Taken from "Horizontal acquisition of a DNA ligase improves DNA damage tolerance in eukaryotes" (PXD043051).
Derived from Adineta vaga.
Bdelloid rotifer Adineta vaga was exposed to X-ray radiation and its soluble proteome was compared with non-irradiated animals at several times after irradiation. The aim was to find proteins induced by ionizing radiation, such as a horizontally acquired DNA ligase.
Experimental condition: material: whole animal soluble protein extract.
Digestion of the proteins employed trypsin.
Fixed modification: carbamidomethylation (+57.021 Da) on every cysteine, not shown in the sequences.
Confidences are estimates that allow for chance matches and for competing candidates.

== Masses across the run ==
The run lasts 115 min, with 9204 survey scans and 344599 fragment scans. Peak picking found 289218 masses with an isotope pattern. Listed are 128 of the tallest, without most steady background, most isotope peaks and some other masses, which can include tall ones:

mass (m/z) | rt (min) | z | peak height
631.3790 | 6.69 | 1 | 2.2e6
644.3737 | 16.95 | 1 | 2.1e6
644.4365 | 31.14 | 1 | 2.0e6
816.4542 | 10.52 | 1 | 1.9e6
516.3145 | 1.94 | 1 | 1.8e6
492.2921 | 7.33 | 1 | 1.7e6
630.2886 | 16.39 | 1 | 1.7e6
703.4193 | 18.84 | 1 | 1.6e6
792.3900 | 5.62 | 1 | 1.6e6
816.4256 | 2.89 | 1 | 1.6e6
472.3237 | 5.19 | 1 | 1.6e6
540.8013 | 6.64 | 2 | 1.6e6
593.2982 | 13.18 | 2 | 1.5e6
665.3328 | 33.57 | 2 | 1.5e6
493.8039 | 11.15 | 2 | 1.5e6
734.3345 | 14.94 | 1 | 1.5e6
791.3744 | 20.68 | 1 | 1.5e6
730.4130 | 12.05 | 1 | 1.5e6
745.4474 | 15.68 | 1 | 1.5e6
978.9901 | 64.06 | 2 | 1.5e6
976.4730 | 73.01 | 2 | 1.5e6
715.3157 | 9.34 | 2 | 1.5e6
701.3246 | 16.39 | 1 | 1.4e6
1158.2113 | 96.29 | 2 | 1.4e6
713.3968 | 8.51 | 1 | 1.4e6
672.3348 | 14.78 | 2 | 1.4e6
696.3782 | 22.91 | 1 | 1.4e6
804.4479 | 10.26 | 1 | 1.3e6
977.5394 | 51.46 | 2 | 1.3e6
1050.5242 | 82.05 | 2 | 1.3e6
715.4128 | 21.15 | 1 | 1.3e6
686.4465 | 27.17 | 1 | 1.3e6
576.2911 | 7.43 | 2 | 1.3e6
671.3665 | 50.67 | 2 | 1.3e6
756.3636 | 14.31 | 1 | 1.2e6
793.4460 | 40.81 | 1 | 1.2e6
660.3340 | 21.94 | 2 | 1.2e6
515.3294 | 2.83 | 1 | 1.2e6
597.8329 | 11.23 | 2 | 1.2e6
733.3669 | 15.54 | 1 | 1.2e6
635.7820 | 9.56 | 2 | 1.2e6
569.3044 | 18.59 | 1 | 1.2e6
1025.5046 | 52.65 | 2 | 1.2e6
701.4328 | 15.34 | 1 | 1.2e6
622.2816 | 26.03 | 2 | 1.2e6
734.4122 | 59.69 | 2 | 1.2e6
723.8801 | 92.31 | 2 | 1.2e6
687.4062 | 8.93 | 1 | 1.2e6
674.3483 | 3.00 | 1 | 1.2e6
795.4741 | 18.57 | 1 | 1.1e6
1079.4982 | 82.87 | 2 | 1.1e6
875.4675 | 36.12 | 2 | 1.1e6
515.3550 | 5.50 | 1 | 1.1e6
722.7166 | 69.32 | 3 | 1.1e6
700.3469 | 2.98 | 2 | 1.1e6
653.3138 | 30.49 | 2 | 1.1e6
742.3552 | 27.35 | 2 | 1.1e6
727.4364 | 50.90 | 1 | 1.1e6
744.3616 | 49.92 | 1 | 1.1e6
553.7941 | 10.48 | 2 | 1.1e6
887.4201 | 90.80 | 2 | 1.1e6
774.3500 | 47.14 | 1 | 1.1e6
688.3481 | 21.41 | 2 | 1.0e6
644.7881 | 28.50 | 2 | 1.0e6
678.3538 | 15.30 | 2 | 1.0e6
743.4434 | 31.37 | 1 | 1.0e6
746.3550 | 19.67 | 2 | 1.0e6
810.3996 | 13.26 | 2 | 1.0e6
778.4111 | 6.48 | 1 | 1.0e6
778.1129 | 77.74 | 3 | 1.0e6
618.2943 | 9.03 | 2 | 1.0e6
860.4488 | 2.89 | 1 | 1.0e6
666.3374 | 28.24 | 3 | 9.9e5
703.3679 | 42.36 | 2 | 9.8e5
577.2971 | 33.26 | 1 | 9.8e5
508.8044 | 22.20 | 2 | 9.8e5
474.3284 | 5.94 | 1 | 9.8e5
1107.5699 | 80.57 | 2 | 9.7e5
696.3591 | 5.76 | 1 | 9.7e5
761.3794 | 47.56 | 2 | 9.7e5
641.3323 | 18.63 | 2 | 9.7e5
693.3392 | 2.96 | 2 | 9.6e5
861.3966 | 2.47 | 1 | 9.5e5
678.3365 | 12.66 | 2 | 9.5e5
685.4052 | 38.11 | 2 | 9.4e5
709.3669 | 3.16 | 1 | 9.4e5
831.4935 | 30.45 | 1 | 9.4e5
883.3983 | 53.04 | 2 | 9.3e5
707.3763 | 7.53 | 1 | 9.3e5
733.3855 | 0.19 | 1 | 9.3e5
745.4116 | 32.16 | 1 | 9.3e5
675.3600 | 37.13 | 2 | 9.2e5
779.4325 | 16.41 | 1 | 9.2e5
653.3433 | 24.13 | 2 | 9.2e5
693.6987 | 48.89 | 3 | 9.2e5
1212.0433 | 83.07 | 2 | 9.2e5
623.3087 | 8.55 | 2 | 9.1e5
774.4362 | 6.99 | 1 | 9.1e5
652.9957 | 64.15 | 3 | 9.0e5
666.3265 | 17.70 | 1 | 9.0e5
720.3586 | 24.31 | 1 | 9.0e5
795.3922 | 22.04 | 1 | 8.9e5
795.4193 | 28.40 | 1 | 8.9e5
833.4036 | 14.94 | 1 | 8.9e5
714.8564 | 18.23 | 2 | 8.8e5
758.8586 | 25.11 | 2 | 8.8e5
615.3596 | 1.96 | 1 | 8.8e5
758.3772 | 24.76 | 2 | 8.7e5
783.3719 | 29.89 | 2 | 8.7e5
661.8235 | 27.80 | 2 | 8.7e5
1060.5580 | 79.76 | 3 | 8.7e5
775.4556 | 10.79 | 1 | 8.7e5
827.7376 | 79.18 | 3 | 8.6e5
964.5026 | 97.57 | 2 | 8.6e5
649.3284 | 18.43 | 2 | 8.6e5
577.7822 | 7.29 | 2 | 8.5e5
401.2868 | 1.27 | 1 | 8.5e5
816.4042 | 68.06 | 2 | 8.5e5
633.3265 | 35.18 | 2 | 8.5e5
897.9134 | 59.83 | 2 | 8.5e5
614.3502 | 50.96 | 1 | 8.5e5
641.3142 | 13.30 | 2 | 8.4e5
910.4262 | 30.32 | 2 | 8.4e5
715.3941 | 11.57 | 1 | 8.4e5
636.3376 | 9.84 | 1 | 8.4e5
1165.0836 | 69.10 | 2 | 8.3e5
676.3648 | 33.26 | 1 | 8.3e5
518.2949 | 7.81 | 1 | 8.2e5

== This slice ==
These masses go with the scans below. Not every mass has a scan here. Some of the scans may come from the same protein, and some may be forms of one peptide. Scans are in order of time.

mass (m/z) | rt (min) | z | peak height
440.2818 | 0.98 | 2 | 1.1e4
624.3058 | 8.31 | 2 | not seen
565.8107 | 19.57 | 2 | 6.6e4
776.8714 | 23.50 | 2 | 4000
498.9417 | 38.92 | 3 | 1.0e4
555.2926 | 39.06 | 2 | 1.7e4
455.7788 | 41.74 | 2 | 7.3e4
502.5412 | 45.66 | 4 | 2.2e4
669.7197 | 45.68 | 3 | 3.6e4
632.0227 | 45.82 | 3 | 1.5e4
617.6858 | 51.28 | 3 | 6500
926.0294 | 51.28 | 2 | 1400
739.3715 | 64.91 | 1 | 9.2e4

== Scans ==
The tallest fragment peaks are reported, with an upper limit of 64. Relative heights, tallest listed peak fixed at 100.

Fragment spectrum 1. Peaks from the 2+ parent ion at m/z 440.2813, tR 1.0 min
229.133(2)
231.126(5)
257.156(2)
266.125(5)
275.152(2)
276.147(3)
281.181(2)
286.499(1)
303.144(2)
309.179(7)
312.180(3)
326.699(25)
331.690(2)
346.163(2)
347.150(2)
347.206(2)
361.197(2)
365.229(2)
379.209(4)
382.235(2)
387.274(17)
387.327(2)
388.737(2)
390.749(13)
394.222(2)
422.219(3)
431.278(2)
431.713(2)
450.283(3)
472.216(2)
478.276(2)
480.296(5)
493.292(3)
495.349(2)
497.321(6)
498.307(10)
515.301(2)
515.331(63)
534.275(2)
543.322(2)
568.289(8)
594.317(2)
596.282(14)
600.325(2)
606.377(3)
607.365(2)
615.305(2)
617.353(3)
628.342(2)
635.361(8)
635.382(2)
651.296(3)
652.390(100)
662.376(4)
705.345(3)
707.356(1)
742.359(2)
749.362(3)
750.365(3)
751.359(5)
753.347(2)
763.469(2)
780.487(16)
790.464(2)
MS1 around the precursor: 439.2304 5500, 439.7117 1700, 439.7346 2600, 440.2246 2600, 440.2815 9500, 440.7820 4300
Identified fragments: int HQ (266.125), y5^2 (326.699), b3 (365.229), int HQL (379.209), y6-NH3^2 (382.235), y3 (387.274), y6^2 (390.749), int KHQ (394.222), parent-H2O^2 (431.278), int HQLV (478.276), b4 (493.292), y4-H2O (497.321), y4-NH3 (498.307), y4 (515.331), b5 (606.377), y5-NH3 (635.361), y5 (652.390), y6-NH3 (763.469), y6 (780.487)
Top candidate: VKHQLVR
Confidence in the match: more likely than not, 80%

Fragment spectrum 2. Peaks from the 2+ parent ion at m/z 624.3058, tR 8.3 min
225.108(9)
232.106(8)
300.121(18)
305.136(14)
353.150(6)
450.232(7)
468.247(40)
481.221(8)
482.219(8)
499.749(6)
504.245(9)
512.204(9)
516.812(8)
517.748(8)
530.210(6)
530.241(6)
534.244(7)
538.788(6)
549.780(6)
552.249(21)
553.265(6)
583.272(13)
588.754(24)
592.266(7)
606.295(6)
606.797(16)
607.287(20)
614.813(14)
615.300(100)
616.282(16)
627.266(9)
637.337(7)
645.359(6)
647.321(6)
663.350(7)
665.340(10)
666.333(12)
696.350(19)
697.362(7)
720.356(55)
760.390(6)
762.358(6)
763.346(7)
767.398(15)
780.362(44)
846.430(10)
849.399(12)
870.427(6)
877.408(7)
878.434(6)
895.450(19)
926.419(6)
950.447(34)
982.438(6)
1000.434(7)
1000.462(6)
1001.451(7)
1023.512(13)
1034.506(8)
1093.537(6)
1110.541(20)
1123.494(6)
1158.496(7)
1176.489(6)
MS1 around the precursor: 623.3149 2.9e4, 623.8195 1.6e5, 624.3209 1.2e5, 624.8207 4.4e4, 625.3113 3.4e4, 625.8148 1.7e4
Identified fragments: b3 (353.150), y4-H2O (450.232), y4 (468.247), b4 (481.221), b5-H2O (534.244), b5 (552.249), y5 (583.272), parent-H2O^2 (615.300), b6-H2O (647.321), b6 (665.340), y6 (696.350), b7-H2O (762.358), b7-NH3 (763.346), y7 (767.398), b7 (780.362), y8-NH3 (878.434), y8 (895.450), b8-NH3 (926.419), b9-H2O (982.438), b9 (1000.462), y9 (1023.512), y10-NH3 (1093.537), y10 (1110.541)
Top candidate: HSQQALDYGTK
Confidence in the match: almost certain, 99%

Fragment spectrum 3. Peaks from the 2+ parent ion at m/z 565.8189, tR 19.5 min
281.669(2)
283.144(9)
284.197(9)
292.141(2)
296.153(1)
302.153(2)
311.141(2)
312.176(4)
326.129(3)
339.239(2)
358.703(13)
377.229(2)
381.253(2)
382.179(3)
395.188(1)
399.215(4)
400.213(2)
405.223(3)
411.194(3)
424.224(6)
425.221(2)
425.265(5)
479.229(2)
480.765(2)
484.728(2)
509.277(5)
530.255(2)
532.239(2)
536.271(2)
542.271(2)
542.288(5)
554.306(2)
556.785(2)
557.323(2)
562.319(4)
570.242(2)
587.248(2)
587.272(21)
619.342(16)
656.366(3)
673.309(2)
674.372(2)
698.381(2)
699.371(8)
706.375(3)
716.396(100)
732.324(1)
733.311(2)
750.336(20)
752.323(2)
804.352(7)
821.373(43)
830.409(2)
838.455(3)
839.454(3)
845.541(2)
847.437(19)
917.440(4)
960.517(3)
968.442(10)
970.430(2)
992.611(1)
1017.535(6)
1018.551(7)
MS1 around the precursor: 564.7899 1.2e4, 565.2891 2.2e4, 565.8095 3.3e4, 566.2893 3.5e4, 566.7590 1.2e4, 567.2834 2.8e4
Identified fragments: b3 (284.197), int PGH (292.141), int GIM (302.153), y2 (312.176), y6^2 (358.703), int PGHI (405.223), y7^2 (424.224), y3 (425.265), y8^2 (480.765), y9^2 (509.277), int PGHIH (542.288), y4 (562.319), y5 (619.342), y6-NH3 (699.371), b7 (706.375), y6 (716.396), y7-NH3 (830.409), y7 (847.437), y8 (960.517), y9 (1017.535)
Top candidate: IGIMPGHIHR
Confidence in the match: almost certain, 99%

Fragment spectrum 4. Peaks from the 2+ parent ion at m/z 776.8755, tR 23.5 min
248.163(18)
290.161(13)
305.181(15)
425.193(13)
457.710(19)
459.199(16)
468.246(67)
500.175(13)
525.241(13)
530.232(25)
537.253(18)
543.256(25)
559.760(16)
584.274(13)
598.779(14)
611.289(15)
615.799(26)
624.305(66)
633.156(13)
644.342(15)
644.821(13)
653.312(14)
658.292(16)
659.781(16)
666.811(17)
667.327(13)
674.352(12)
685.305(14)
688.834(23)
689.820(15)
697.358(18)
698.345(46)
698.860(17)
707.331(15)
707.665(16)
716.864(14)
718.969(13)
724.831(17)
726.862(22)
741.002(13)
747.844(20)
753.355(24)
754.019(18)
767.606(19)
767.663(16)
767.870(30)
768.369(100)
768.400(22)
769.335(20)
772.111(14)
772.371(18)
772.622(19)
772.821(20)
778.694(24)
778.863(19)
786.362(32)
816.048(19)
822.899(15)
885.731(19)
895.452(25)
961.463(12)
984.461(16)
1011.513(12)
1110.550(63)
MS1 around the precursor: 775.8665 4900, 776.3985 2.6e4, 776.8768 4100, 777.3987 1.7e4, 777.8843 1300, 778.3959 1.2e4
Against scan 2, the neutral mass is about 305.14 Da heavier. Shared peaks include scan 2's y4, y8 and y10. Moved by the same mass: scan 2's b3 to 658.292 (b6 here), b4 to 786.362 (b7 here).
Identified fragments: y2 (248.163), y3 (305.181), b4-H2O (425.193), y4 (468.246), b5 (530.232), b10^2 (543.256), y11-NH3^2 (615.799), y11^2 (624.305), b6 (658.292), y12-H2O^2 (688.834), parent-H2O^2 (767.870), parent-NH3^2 (768.369), b7-NH3 (769.335), b7 (786.362), y8 (895.452), y10 (1110.550)
Top candidate: GTFHSQQALDYGTK
Confidence in the match: almost certain, 99%

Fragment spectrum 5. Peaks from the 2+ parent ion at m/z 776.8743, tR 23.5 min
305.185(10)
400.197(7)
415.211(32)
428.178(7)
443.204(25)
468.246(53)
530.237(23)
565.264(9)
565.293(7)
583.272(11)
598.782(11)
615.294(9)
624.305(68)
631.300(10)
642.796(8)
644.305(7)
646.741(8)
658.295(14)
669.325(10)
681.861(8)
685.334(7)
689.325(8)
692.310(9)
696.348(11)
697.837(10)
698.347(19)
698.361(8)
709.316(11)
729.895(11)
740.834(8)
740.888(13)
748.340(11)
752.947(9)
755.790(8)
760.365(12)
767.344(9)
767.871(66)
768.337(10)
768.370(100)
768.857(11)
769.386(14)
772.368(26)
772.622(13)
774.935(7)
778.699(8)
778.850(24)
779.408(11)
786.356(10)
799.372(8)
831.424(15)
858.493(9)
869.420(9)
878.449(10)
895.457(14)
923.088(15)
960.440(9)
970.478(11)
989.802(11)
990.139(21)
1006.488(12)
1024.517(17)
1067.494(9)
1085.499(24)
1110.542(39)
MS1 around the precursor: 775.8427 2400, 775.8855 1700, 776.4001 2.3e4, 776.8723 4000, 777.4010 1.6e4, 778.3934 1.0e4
The same precursor as scan 4 and at about the same time. Recurring here: that scan's b5, b6, b7, y3, y4, y8, y10 and y11^2.
Identified fragments: y3 (305.185), a4 (415.211), b4 (443.204), y4 (468.246), b5 (530.237), y5-H2O (565.264), y5 (583.272), y11-H2O^2 (615.294), y11^2 (624.305), b6 (658.295), y12-NH3^2 (689.325), y6 (696.348), y12^2 (697.837), parent-H2O^2 (767.871), b7-H2O (768.337), parent-NH3^2 (768.370), b7 (786.356), y8 (895.457), b9 (970.478), y9-NH3 (1006.488), b10-H2O (1067.494), b10 (1085.499), y10 (1110.542)
Top candidate: GTFHSQQALDYGTK
Confidence in the match: almost certain, 99%

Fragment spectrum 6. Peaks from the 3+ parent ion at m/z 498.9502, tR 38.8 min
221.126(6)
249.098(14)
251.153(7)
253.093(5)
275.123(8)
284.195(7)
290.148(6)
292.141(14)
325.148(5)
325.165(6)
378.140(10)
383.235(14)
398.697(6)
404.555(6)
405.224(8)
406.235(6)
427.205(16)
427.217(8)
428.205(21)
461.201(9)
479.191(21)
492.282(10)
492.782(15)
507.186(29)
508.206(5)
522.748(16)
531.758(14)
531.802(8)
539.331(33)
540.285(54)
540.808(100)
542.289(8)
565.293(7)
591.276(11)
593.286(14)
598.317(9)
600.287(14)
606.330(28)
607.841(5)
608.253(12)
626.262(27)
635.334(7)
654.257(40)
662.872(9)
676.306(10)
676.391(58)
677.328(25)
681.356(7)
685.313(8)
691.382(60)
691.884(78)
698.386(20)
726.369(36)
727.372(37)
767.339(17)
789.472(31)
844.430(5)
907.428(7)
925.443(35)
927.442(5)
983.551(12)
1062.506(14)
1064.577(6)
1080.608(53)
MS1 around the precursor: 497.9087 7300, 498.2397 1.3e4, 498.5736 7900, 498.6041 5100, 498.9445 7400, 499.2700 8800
Compared with scan 3, this peptide measures about 364.21 Da heavier. Shared peaks include scan 3's b3. Shifted by that mass, divided by the ion's charge: scan 3's y2 to 676.391 (y6 here), y3 to 789.472 (y7 here), y5 to 983.551 (y9 here), y6 to 1080.608 (y10 here), y6^2 to 540.808 (y10^2 here).
Identified fragments: b3 (284.195), int PGH (292.141), y11^3 (404.555), int PGHI (405.224), y9^2 (492.282), y5 (539.331), y10^2 (540.808), y11^2 (606.330), y12^2 (662.872), y6 (676.391), y13^2 (691.382), y13^2 isotope (691.884), int PGHIHR (698.386), y7 (789.472), y9 (983.551), y10 (1080.608)
Top candidate: IGIMPGHIHRPGPI
Confidence in the match: almost certain, 99%

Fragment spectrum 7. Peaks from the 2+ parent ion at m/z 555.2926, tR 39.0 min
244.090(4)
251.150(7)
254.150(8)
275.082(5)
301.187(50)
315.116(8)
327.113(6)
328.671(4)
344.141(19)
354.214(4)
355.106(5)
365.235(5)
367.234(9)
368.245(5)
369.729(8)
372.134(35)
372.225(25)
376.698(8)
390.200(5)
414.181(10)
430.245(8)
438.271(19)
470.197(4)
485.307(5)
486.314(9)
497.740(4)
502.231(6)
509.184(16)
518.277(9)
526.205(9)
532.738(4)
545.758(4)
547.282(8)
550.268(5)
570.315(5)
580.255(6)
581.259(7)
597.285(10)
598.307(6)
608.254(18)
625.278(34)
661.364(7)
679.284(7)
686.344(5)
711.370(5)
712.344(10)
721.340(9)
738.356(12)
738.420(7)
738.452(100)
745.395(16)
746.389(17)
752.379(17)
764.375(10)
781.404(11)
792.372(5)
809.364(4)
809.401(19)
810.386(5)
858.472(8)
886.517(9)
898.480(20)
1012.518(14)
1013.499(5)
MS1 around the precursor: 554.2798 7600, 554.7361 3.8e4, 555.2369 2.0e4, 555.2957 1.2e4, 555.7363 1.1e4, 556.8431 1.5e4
Identified fragments: int PGV (254.150), int NC (275.082), y3 (301.187), a3 (344.141), y4-H2O (354.214), b3-NH3 (355.106), int PGVI (367.234), y8^2 (369.729), b3 (372.134), y4 (372.225), int CPGV (414.181), int PGVIA (438.271), y5 (485.307), b5-NH3 (509.184), b5 (526.205), b6-NH3 (608.254), b6 (625.278), b7-NH3 (721.340), b7 (738.356), y8 (738.452), a8 (781.404), b8-NH3 (792.372), b8 (809.401), y9 (898.480), y10 (1012.518)
Top candidate: PNCPGVIAPGK
Confidence in the match: almost certain, 99%

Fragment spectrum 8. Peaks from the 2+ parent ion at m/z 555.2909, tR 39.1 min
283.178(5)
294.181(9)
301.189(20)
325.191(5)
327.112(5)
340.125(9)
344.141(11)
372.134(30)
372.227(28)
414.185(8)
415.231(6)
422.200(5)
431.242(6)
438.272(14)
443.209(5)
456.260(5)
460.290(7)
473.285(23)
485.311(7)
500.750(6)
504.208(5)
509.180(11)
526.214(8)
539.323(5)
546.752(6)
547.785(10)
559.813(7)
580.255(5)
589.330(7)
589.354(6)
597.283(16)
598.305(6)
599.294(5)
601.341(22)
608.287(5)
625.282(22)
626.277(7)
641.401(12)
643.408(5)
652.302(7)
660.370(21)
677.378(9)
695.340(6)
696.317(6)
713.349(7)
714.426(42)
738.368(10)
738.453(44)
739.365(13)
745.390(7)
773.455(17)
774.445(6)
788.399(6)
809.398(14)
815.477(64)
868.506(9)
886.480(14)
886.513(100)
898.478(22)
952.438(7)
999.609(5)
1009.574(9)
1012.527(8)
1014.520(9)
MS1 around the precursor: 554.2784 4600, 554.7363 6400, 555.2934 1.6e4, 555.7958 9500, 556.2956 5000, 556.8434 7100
Same precursor as scan 7 and at about the same time. Recurring here: that scan's b7, b8, y3, y4, y5, y8, y9 and y10.
Identified fragments: y3-H2O (283.178), y3 (301.189), a3 (344.141), b3 (372.134), y4 (372.227), int CPGV (414.185), int PGVIA (438.272), y5 (485.311), b5-NH3 (509.180), b5 (526.214), a6 (597.283), b6 (625.282), y7 (641.401), b7 (738.368), y8 (738.453), b8 (809.398), y9 (898.478), y10 (1012.527)
Top candidate: PNCPGVIAPGK
Confidence in the match: almost certain, 99%

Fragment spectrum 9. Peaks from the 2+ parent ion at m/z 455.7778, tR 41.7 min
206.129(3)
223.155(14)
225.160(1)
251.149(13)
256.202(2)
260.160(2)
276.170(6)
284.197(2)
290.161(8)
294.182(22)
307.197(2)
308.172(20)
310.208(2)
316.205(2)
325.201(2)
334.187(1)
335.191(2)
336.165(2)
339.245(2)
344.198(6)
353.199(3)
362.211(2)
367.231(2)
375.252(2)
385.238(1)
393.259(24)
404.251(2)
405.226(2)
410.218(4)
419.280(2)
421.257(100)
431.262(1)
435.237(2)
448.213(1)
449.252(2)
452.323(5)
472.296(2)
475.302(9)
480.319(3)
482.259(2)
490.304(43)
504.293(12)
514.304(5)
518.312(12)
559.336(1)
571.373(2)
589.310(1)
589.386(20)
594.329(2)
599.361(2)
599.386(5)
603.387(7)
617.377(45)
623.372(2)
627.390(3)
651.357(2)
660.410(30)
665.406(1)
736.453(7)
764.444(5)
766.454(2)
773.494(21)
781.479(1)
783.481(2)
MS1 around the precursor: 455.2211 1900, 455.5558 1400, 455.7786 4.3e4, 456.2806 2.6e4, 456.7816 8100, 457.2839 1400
Identified fragments: a2 (223.155), b2 (251.149), y2-H2O (276.170), int LGL (284.197), b3-H2O (290.161), y2 (294.182), b3 (308.172), int PVF (344.198), int GLPV (367.231), a4 (393.259), b4 (421.257), y4-H2O (472.296), y4 (490.304), b5 (518.312), a6 (589.386), b6-H2O (599.361), y5 (603.387), b6 (617.377), y6 (660.410), a7 (736.453), b7 (764.444), y7 (773.494)
Top candidate: HLGLPVFK
Confidence in the match: more likely than not, 65%
Also possible: HIGLPVFK [less likely, 35%]

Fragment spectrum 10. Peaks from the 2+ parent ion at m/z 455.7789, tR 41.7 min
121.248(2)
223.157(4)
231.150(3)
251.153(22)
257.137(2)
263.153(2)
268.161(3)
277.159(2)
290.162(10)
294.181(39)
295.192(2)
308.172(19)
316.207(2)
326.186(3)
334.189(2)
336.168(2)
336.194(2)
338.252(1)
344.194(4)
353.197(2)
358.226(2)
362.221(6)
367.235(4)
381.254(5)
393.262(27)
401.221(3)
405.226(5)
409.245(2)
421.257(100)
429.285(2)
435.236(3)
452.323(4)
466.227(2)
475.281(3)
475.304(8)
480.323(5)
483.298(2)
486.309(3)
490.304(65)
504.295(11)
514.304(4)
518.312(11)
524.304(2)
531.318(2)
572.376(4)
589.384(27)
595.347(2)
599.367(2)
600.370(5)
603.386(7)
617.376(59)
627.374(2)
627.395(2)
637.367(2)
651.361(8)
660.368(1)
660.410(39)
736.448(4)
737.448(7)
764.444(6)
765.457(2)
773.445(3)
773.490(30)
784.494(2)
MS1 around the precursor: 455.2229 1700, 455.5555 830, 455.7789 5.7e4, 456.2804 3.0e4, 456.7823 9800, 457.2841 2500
Identified fragments: a2 (223.157), b2 (251.153), y2-NH3 (277.159), b3-H2O (290.162), y2 (294.181), b3 (308.172), int GLPV (367.235), a4 (393.262), b4 (421.257), y4 (490.304), b5 (518.312), a6 (589.384), b6-H2O (599.367), y5 (603.386), b6 (617.376), y6 (660.410), a7 (736.448), b7 (764.444), y7 (773.490)
Top candidate: HLGLPVFK
Confidence in the match: more likely than not, 65%
Also possible: HIGLPVFK [less likely, 35%]

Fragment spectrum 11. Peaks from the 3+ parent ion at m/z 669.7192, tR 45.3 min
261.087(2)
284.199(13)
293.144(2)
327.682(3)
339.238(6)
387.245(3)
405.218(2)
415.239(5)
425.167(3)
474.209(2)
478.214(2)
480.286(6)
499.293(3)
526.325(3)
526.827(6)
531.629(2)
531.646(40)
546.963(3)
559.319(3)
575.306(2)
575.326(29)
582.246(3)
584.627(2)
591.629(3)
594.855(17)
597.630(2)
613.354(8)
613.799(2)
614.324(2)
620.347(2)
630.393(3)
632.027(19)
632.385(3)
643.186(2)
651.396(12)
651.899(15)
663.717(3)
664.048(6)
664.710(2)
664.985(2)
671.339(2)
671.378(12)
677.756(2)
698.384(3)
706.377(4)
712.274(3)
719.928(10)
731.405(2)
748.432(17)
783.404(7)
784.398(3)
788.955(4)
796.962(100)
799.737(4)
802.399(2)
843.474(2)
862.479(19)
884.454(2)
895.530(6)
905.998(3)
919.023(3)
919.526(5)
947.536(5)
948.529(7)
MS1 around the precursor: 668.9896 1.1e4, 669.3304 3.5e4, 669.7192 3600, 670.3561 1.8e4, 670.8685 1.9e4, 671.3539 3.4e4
Relative to scan 6, this peptide measures about 512.31 Da heavier. Shared peaks include scan 6's b3. Moved by the same mass, divided by the ion's charge: scan 6's y9^2 to 748.432 (y14^2 here), y10^2 to 796.962 (y15^2 here), y11^2 to 862.479 (y16^2 here), y11^3 to 575.326 (y16^3 here), y12^2 to 919.023 (y17^2 here).
Identified fragments: b3 (284.199), a4 (387.245), b4 (415.239), y10^2 (526.325), y16^3 (575.326), y11^2 (594.855), y18^3 (632.027), y12^2 (651.396), y12^2 isotope (651.899), parent-H2O^3 (663.717), parent-NH3^3 (664.048), int PGHIHR (698.384), b7 (706.377), y13^2 (719.928), y14^2 (748.432), y15^2 (796.962), y16^2 (862.479), y9 (895.530), y17^2 (919.023), y17^2 isotope (919.526), y18^2 (947.536)
Top candidate: IGIMPGHIHRPGPIGIVSR
Confidence in the match: almost certain, 99%

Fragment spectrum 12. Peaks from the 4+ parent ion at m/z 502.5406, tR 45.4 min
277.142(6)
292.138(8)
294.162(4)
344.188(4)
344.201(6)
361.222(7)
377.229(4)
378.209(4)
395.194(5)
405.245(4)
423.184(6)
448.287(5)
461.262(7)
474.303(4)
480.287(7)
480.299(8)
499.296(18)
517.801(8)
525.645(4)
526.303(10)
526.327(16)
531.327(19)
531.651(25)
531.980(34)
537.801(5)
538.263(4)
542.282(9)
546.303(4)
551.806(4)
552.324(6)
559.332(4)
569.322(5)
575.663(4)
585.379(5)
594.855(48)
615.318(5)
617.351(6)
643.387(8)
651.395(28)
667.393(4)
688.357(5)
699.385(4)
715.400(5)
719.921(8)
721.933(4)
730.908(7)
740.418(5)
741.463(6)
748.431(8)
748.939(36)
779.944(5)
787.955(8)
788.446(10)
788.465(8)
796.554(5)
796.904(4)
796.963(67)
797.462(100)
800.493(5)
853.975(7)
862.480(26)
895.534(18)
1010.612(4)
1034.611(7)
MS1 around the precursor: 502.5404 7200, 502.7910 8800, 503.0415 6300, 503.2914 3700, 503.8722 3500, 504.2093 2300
The same neutral mass as scan 11, at another charge and at about the same time. Recurring here: scan 11's y9, y10^2, y11^2, y12^2, y13^2, y14^2, y15^2 and y16^2.
Identified fragments: y3-NH3 (344.188), y3 (361.222), int MPGH (423.184), y4 (474.303), y13^3 (480.287), y14^3 (499.296), y10-NH3^2 (517.801), y10^2 (526.327), y5 (531.327), y15^3 (531.651), y15^3 isotope (531.980), int PGHIH (542.282), b6 (569.322), y11^2 (594.855), y12^2 (651.395), b7-H2O (688.357), y13^2 (719.921), y7 (741.463), y14^2 (748.431), y15-H2O^2 (787.955), y15-NH3^2 (788.446), y15^2 (796.963), y15^2 isotope (797.462), y16-NH3^2 (853.975), y16^2 (862.480), y9 (895.534), y10-NH3 (1034.611)
Top candidate: IGIMPGHIHRPGPIGIVSR
Confidence in the match: almost certain, 99%

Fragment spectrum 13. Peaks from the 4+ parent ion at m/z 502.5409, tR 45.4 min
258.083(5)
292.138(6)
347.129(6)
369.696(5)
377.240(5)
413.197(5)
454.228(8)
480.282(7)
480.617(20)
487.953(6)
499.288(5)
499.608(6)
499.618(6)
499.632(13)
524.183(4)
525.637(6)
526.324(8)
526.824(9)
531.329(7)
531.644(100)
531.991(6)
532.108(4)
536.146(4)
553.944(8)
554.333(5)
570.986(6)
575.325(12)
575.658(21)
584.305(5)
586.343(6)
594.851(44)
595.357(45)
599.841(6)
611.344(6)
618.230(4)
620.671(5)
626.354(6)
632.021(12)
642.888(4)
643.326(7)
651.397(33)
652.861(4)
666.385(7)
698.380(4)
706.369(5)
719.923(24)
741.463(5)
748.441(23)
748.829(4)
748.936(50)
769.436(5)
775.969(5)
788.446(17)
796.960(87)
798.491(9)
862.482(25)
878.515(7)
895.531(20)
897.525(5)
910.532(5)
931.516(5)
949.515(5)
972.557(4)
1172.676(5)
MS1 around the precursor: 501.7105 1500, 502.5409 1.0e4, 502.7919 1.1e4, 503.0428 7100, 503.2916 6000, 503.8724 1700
Same precursor as scan 12 and at about the same time. The peaks in common include scan 12's y12^2, y13^2, y13^3, y14^2, y14^3, y15^2, y15^3 and y16^2.
Identified fragments: y13^3 (480.282), y14^3 (499.288), y14^3 isotope (499.618), y10^2 (526.324), y10^2 isotope (526.824), y5 (531.329), y15^3 (531.644), y16^3 (575.325), y16^3 isotope (575.658), y11-NH3^2 (586.343), y11^2 (594.851), y11^2 isotope (595.357), y18^3 (632.021), y12-NH3^2 (642.888), y12^2 (651.397), b7 (706.369), y13^2 (719.923), y7 (741.463), y14^2 (748.441), y15-NH3^2 (788.446), y15^2 (796.960), y8 (798.491), y16^2 (862.482), y9-NH3 (878.515), y9 (895.531)
Top candidate: IGIMPGHIHRPGPIGIVSR
Confidence in the match: almost certain, 99%

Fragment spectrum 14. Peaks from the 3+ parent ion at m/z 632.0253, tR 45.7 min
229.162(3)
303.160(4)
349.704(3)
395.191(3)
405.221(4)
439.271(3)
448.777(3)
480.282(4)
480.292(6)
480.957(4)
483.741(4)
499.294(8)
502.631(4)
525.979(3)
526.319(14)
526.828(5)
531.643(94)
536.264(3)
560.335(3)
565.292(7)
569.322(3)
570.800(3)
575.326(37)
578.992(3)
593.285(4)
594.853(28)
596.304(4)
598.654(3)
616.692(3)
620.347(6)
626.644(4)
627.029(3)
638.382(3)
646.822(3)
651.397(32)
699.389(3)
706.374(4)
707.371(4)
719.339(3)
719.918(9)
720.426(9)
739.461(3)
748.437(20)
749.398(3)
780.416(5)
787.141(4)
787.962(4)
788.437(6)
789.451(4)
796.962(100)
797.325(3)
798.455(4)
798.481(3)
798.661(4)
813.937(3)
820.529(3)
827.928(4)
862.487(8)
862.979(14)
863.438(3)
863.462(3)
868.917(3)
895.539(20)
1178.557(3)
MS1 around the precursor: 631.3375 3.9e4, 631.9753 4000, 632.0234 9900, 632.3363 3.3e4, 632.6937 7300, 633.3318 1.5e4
Relative to scan 12, the neutral mass is about 113.08 Da lighter. The peaks in common include scan 12's y10^2, y11^2, y12^2, y13^2, y14^2, y15^2, y15^3 and y16^2.
Identified fragments: y9-H2O^2 (439.271), y10^2 (526.319), y15^3 (531.643), a6 (565.292), y16^3 (575.326), b6 (593.285), y11^2 (594.853), y12^2 (651.397), b7 (706.374), y13^2 (719.918), y13^2 isotope (720.426), y14^2 (748.437), y15-H2O^2 (787.962), y15-NH3^2 (788.437), y15^2 (796.962), y8 (798.481), y16^2 (862.487), y9 (895.539)
Top candidate: GIMPGHIHRPGPIGIVSR
Confidence in the match: almost certain, 99%

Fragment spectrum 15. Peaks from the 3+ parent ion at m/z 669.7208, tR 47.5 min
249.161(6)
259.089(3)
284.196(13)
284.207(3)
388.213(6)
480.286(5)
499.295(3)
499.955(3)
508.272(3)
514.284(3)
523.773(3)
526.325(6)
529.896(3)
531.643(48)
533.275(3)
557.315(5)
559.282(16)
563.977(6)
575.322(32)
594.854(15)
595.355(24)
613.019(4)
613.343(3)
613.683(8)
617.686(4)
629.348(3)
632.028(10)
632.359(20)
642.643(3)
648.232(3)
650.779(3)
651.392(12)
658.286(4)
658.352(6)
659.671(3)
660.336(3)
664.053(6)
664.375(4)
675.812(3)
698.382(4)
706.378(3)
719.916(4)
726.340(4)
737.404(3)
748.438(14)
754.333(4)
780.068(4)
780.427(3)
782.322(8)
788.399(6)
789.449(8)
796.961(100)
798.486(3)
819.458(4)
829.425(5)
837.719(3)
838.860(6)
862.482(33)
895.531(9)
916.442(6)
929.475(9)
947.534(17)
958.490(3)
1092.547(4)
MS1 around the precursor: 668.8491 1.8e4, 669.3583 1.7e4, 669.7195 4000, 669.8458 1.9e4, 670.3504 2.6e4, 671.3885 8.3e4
Same precursor as scan 11, but 2 min later. The peaks in common include scan 11's y12^2, y13^2, y14^2, y15^2, y16^2, y16^3, y18^2 and y18^3.
Identified fragments: b3 (284.196), int HIH (388.213), y10^2 (526.325), y16^3 (575.322), y11^2 (594.854), y17^3 (613.019), y18^3 (632.028), y18^3 isotope (632.359), y12^2 (651.392), parent-NH3^3 (664.053), int PGHIHR (698.382), b7 (706.378), y13^2 (719.916), y14^2 (748.438), y15^2 (796.961), y8 (798.486), b8 (819.458), y16^2 (862.482), y9 (895.531), y18^2 (947.534)
Top candidate: IGIMPGHIHRPGPIGIVSR
Confidence in the match: almost certain, 99%

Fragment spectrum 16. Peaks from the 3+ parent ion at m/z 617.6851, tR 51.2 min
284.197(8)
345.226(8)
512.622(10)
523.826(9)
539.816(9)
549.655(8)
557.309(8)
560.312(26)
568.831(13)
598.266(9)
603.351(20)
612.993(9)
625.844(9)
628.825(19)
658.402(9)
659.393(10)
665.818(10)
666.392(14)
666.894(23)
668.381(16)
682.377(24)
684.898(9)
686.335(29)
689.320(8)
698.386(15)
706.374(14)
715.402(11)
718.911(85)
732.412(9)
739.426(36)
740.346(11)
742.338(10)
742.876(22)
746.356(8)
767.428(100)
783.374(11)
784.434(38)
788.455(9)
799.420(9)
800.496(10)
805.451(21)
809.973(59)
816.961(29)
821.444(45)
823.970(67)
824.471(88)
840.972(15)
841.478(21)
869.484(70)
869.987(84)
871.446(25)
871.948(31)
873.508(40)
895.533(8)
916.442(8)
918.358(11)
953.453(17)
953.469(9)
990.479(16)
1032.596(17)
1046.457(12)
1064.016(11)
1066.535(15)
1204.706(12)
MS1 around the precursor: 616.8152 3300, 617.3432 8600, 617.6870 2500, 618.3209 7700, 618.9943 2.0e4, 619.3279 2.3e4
Against scan 12, the neutral mass is about 156.10 Da lighter. Moved by the same mass, divided by the ion's charge: scan 12's y9 to 739.426 (y8 here), y15^2 to 718.911 (y14^2 here), y16^2 to 784.434 (y15^2 here).
Identified fragments: b3 (284.197), b13^2 (682.377), int PGHIHR (698.386), b7 (706.374), y14^2 (718.911), y8 (739.426), b15^2 (767.428), y15^2 (784.434), b16^2 (823.970), b16^2 isotope (824.471), y16^2 (840.972), y16^2 isotope (841.478), y17^2 (869.484), y17^2 isotope (869.987), b17^2 (873.508), y9 (895.533), y10 (1032.596)
Top candidate: IGIMPGHIHRPGPIGIVS
Confidence in the match: almost certain, 99%

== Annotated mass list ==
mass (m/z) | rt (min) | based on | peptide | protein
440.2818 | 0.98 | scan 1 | VKHQLVR (uncertain) | Succinate--CoA ligase [ADP/GDP-forming] subunit alpha, mitochondrial (A0A815P1R3), if the peptide is right
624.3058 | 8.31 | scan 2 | HSQQALDYGTK | Succinate--CoA ligase [ADP/GDP-forming] subunit alpha, mitochondrial (A0A815P1R3)
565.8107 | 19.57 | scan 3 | IGIMPGHIHR | Succinate--CoA ligase [ADP/GDP-forming] subunit alpha, mitochondrial (A0A815P1R3)
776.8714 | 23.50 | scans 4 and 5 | GTFHSQQALDYGTK | Succinate--CoA ligase [ADP/GDP-forming] subunit alpha, mitochondrial (A0A815P1R3)
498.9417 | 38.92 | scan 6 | IGIMPGHIHRPGPI | Succinate--CoA ligase [ADP/GDP-forming] subunit alpha, mitochondrial (A0A815P1R3)
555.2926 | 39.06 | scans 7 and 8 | PNCPGVIAPGK | Succinate--CoA ligase [ADP/GDP-forming] subunit alpha, mitochondrial (A0A815P1R3)
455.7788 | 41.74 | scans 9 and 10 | HLGLPVFK (I or L uncertain) | Succinate--CoA ligase [ADP/GDP-forming] subunit alpha, mitochondrial (A0A815P1R3)
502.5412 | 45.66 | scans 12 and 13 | IGIMPGHIHRPGPIGIVSR | Succinate--CoA ligase [ADP/GDP-forming] subunit alpha, mitochondrial (A0A815P1R3)
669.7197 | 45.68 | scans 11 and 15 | IGIMPGHIHRPGPIGIVSR | Succinate--CoA ligase [ADP/GDP-forming] subunit alpha, mitochondrial (A0A815P1R3)
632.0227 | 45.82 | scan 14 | GIMPGHIHRPGPIGIVSR | Succinate--CoA ligase [ADP/GDP-forming] subunit alpha, mitochondrial (A0A815P1R3)
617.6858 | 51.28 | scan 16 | IGIMPGHIHRPGPIGIVS | Succinate--CoA ligase [ADP/GDP-forming] subunit alpha, mitochondrial (A0A815P1R3)
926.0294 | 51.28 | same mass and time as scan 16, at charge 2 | IGIMPGHIHRPGPIGIVS | Succinate--CoA ligase [ADP/GDP-forming] subunit alpha, mitochondrial (A0A815P1R3)
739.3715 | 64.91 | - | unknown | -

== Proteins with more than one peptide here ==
- Scans 2, 3, 4, 5, 6, 7, 8, 9, 10, 11, 12, 13, 14, 15 and 16: 9 peptides of Succinate--CoA ligase [ADP/GDP-forming] subunit alpha, mitochondrial (EDS130_LOCUS38964, A0A815P1R3, Adineta ricciae). These scans cover residues 67-80, 94-101, 169-179 and 182-200 of its 371 residues. Scan 1 may belong here too.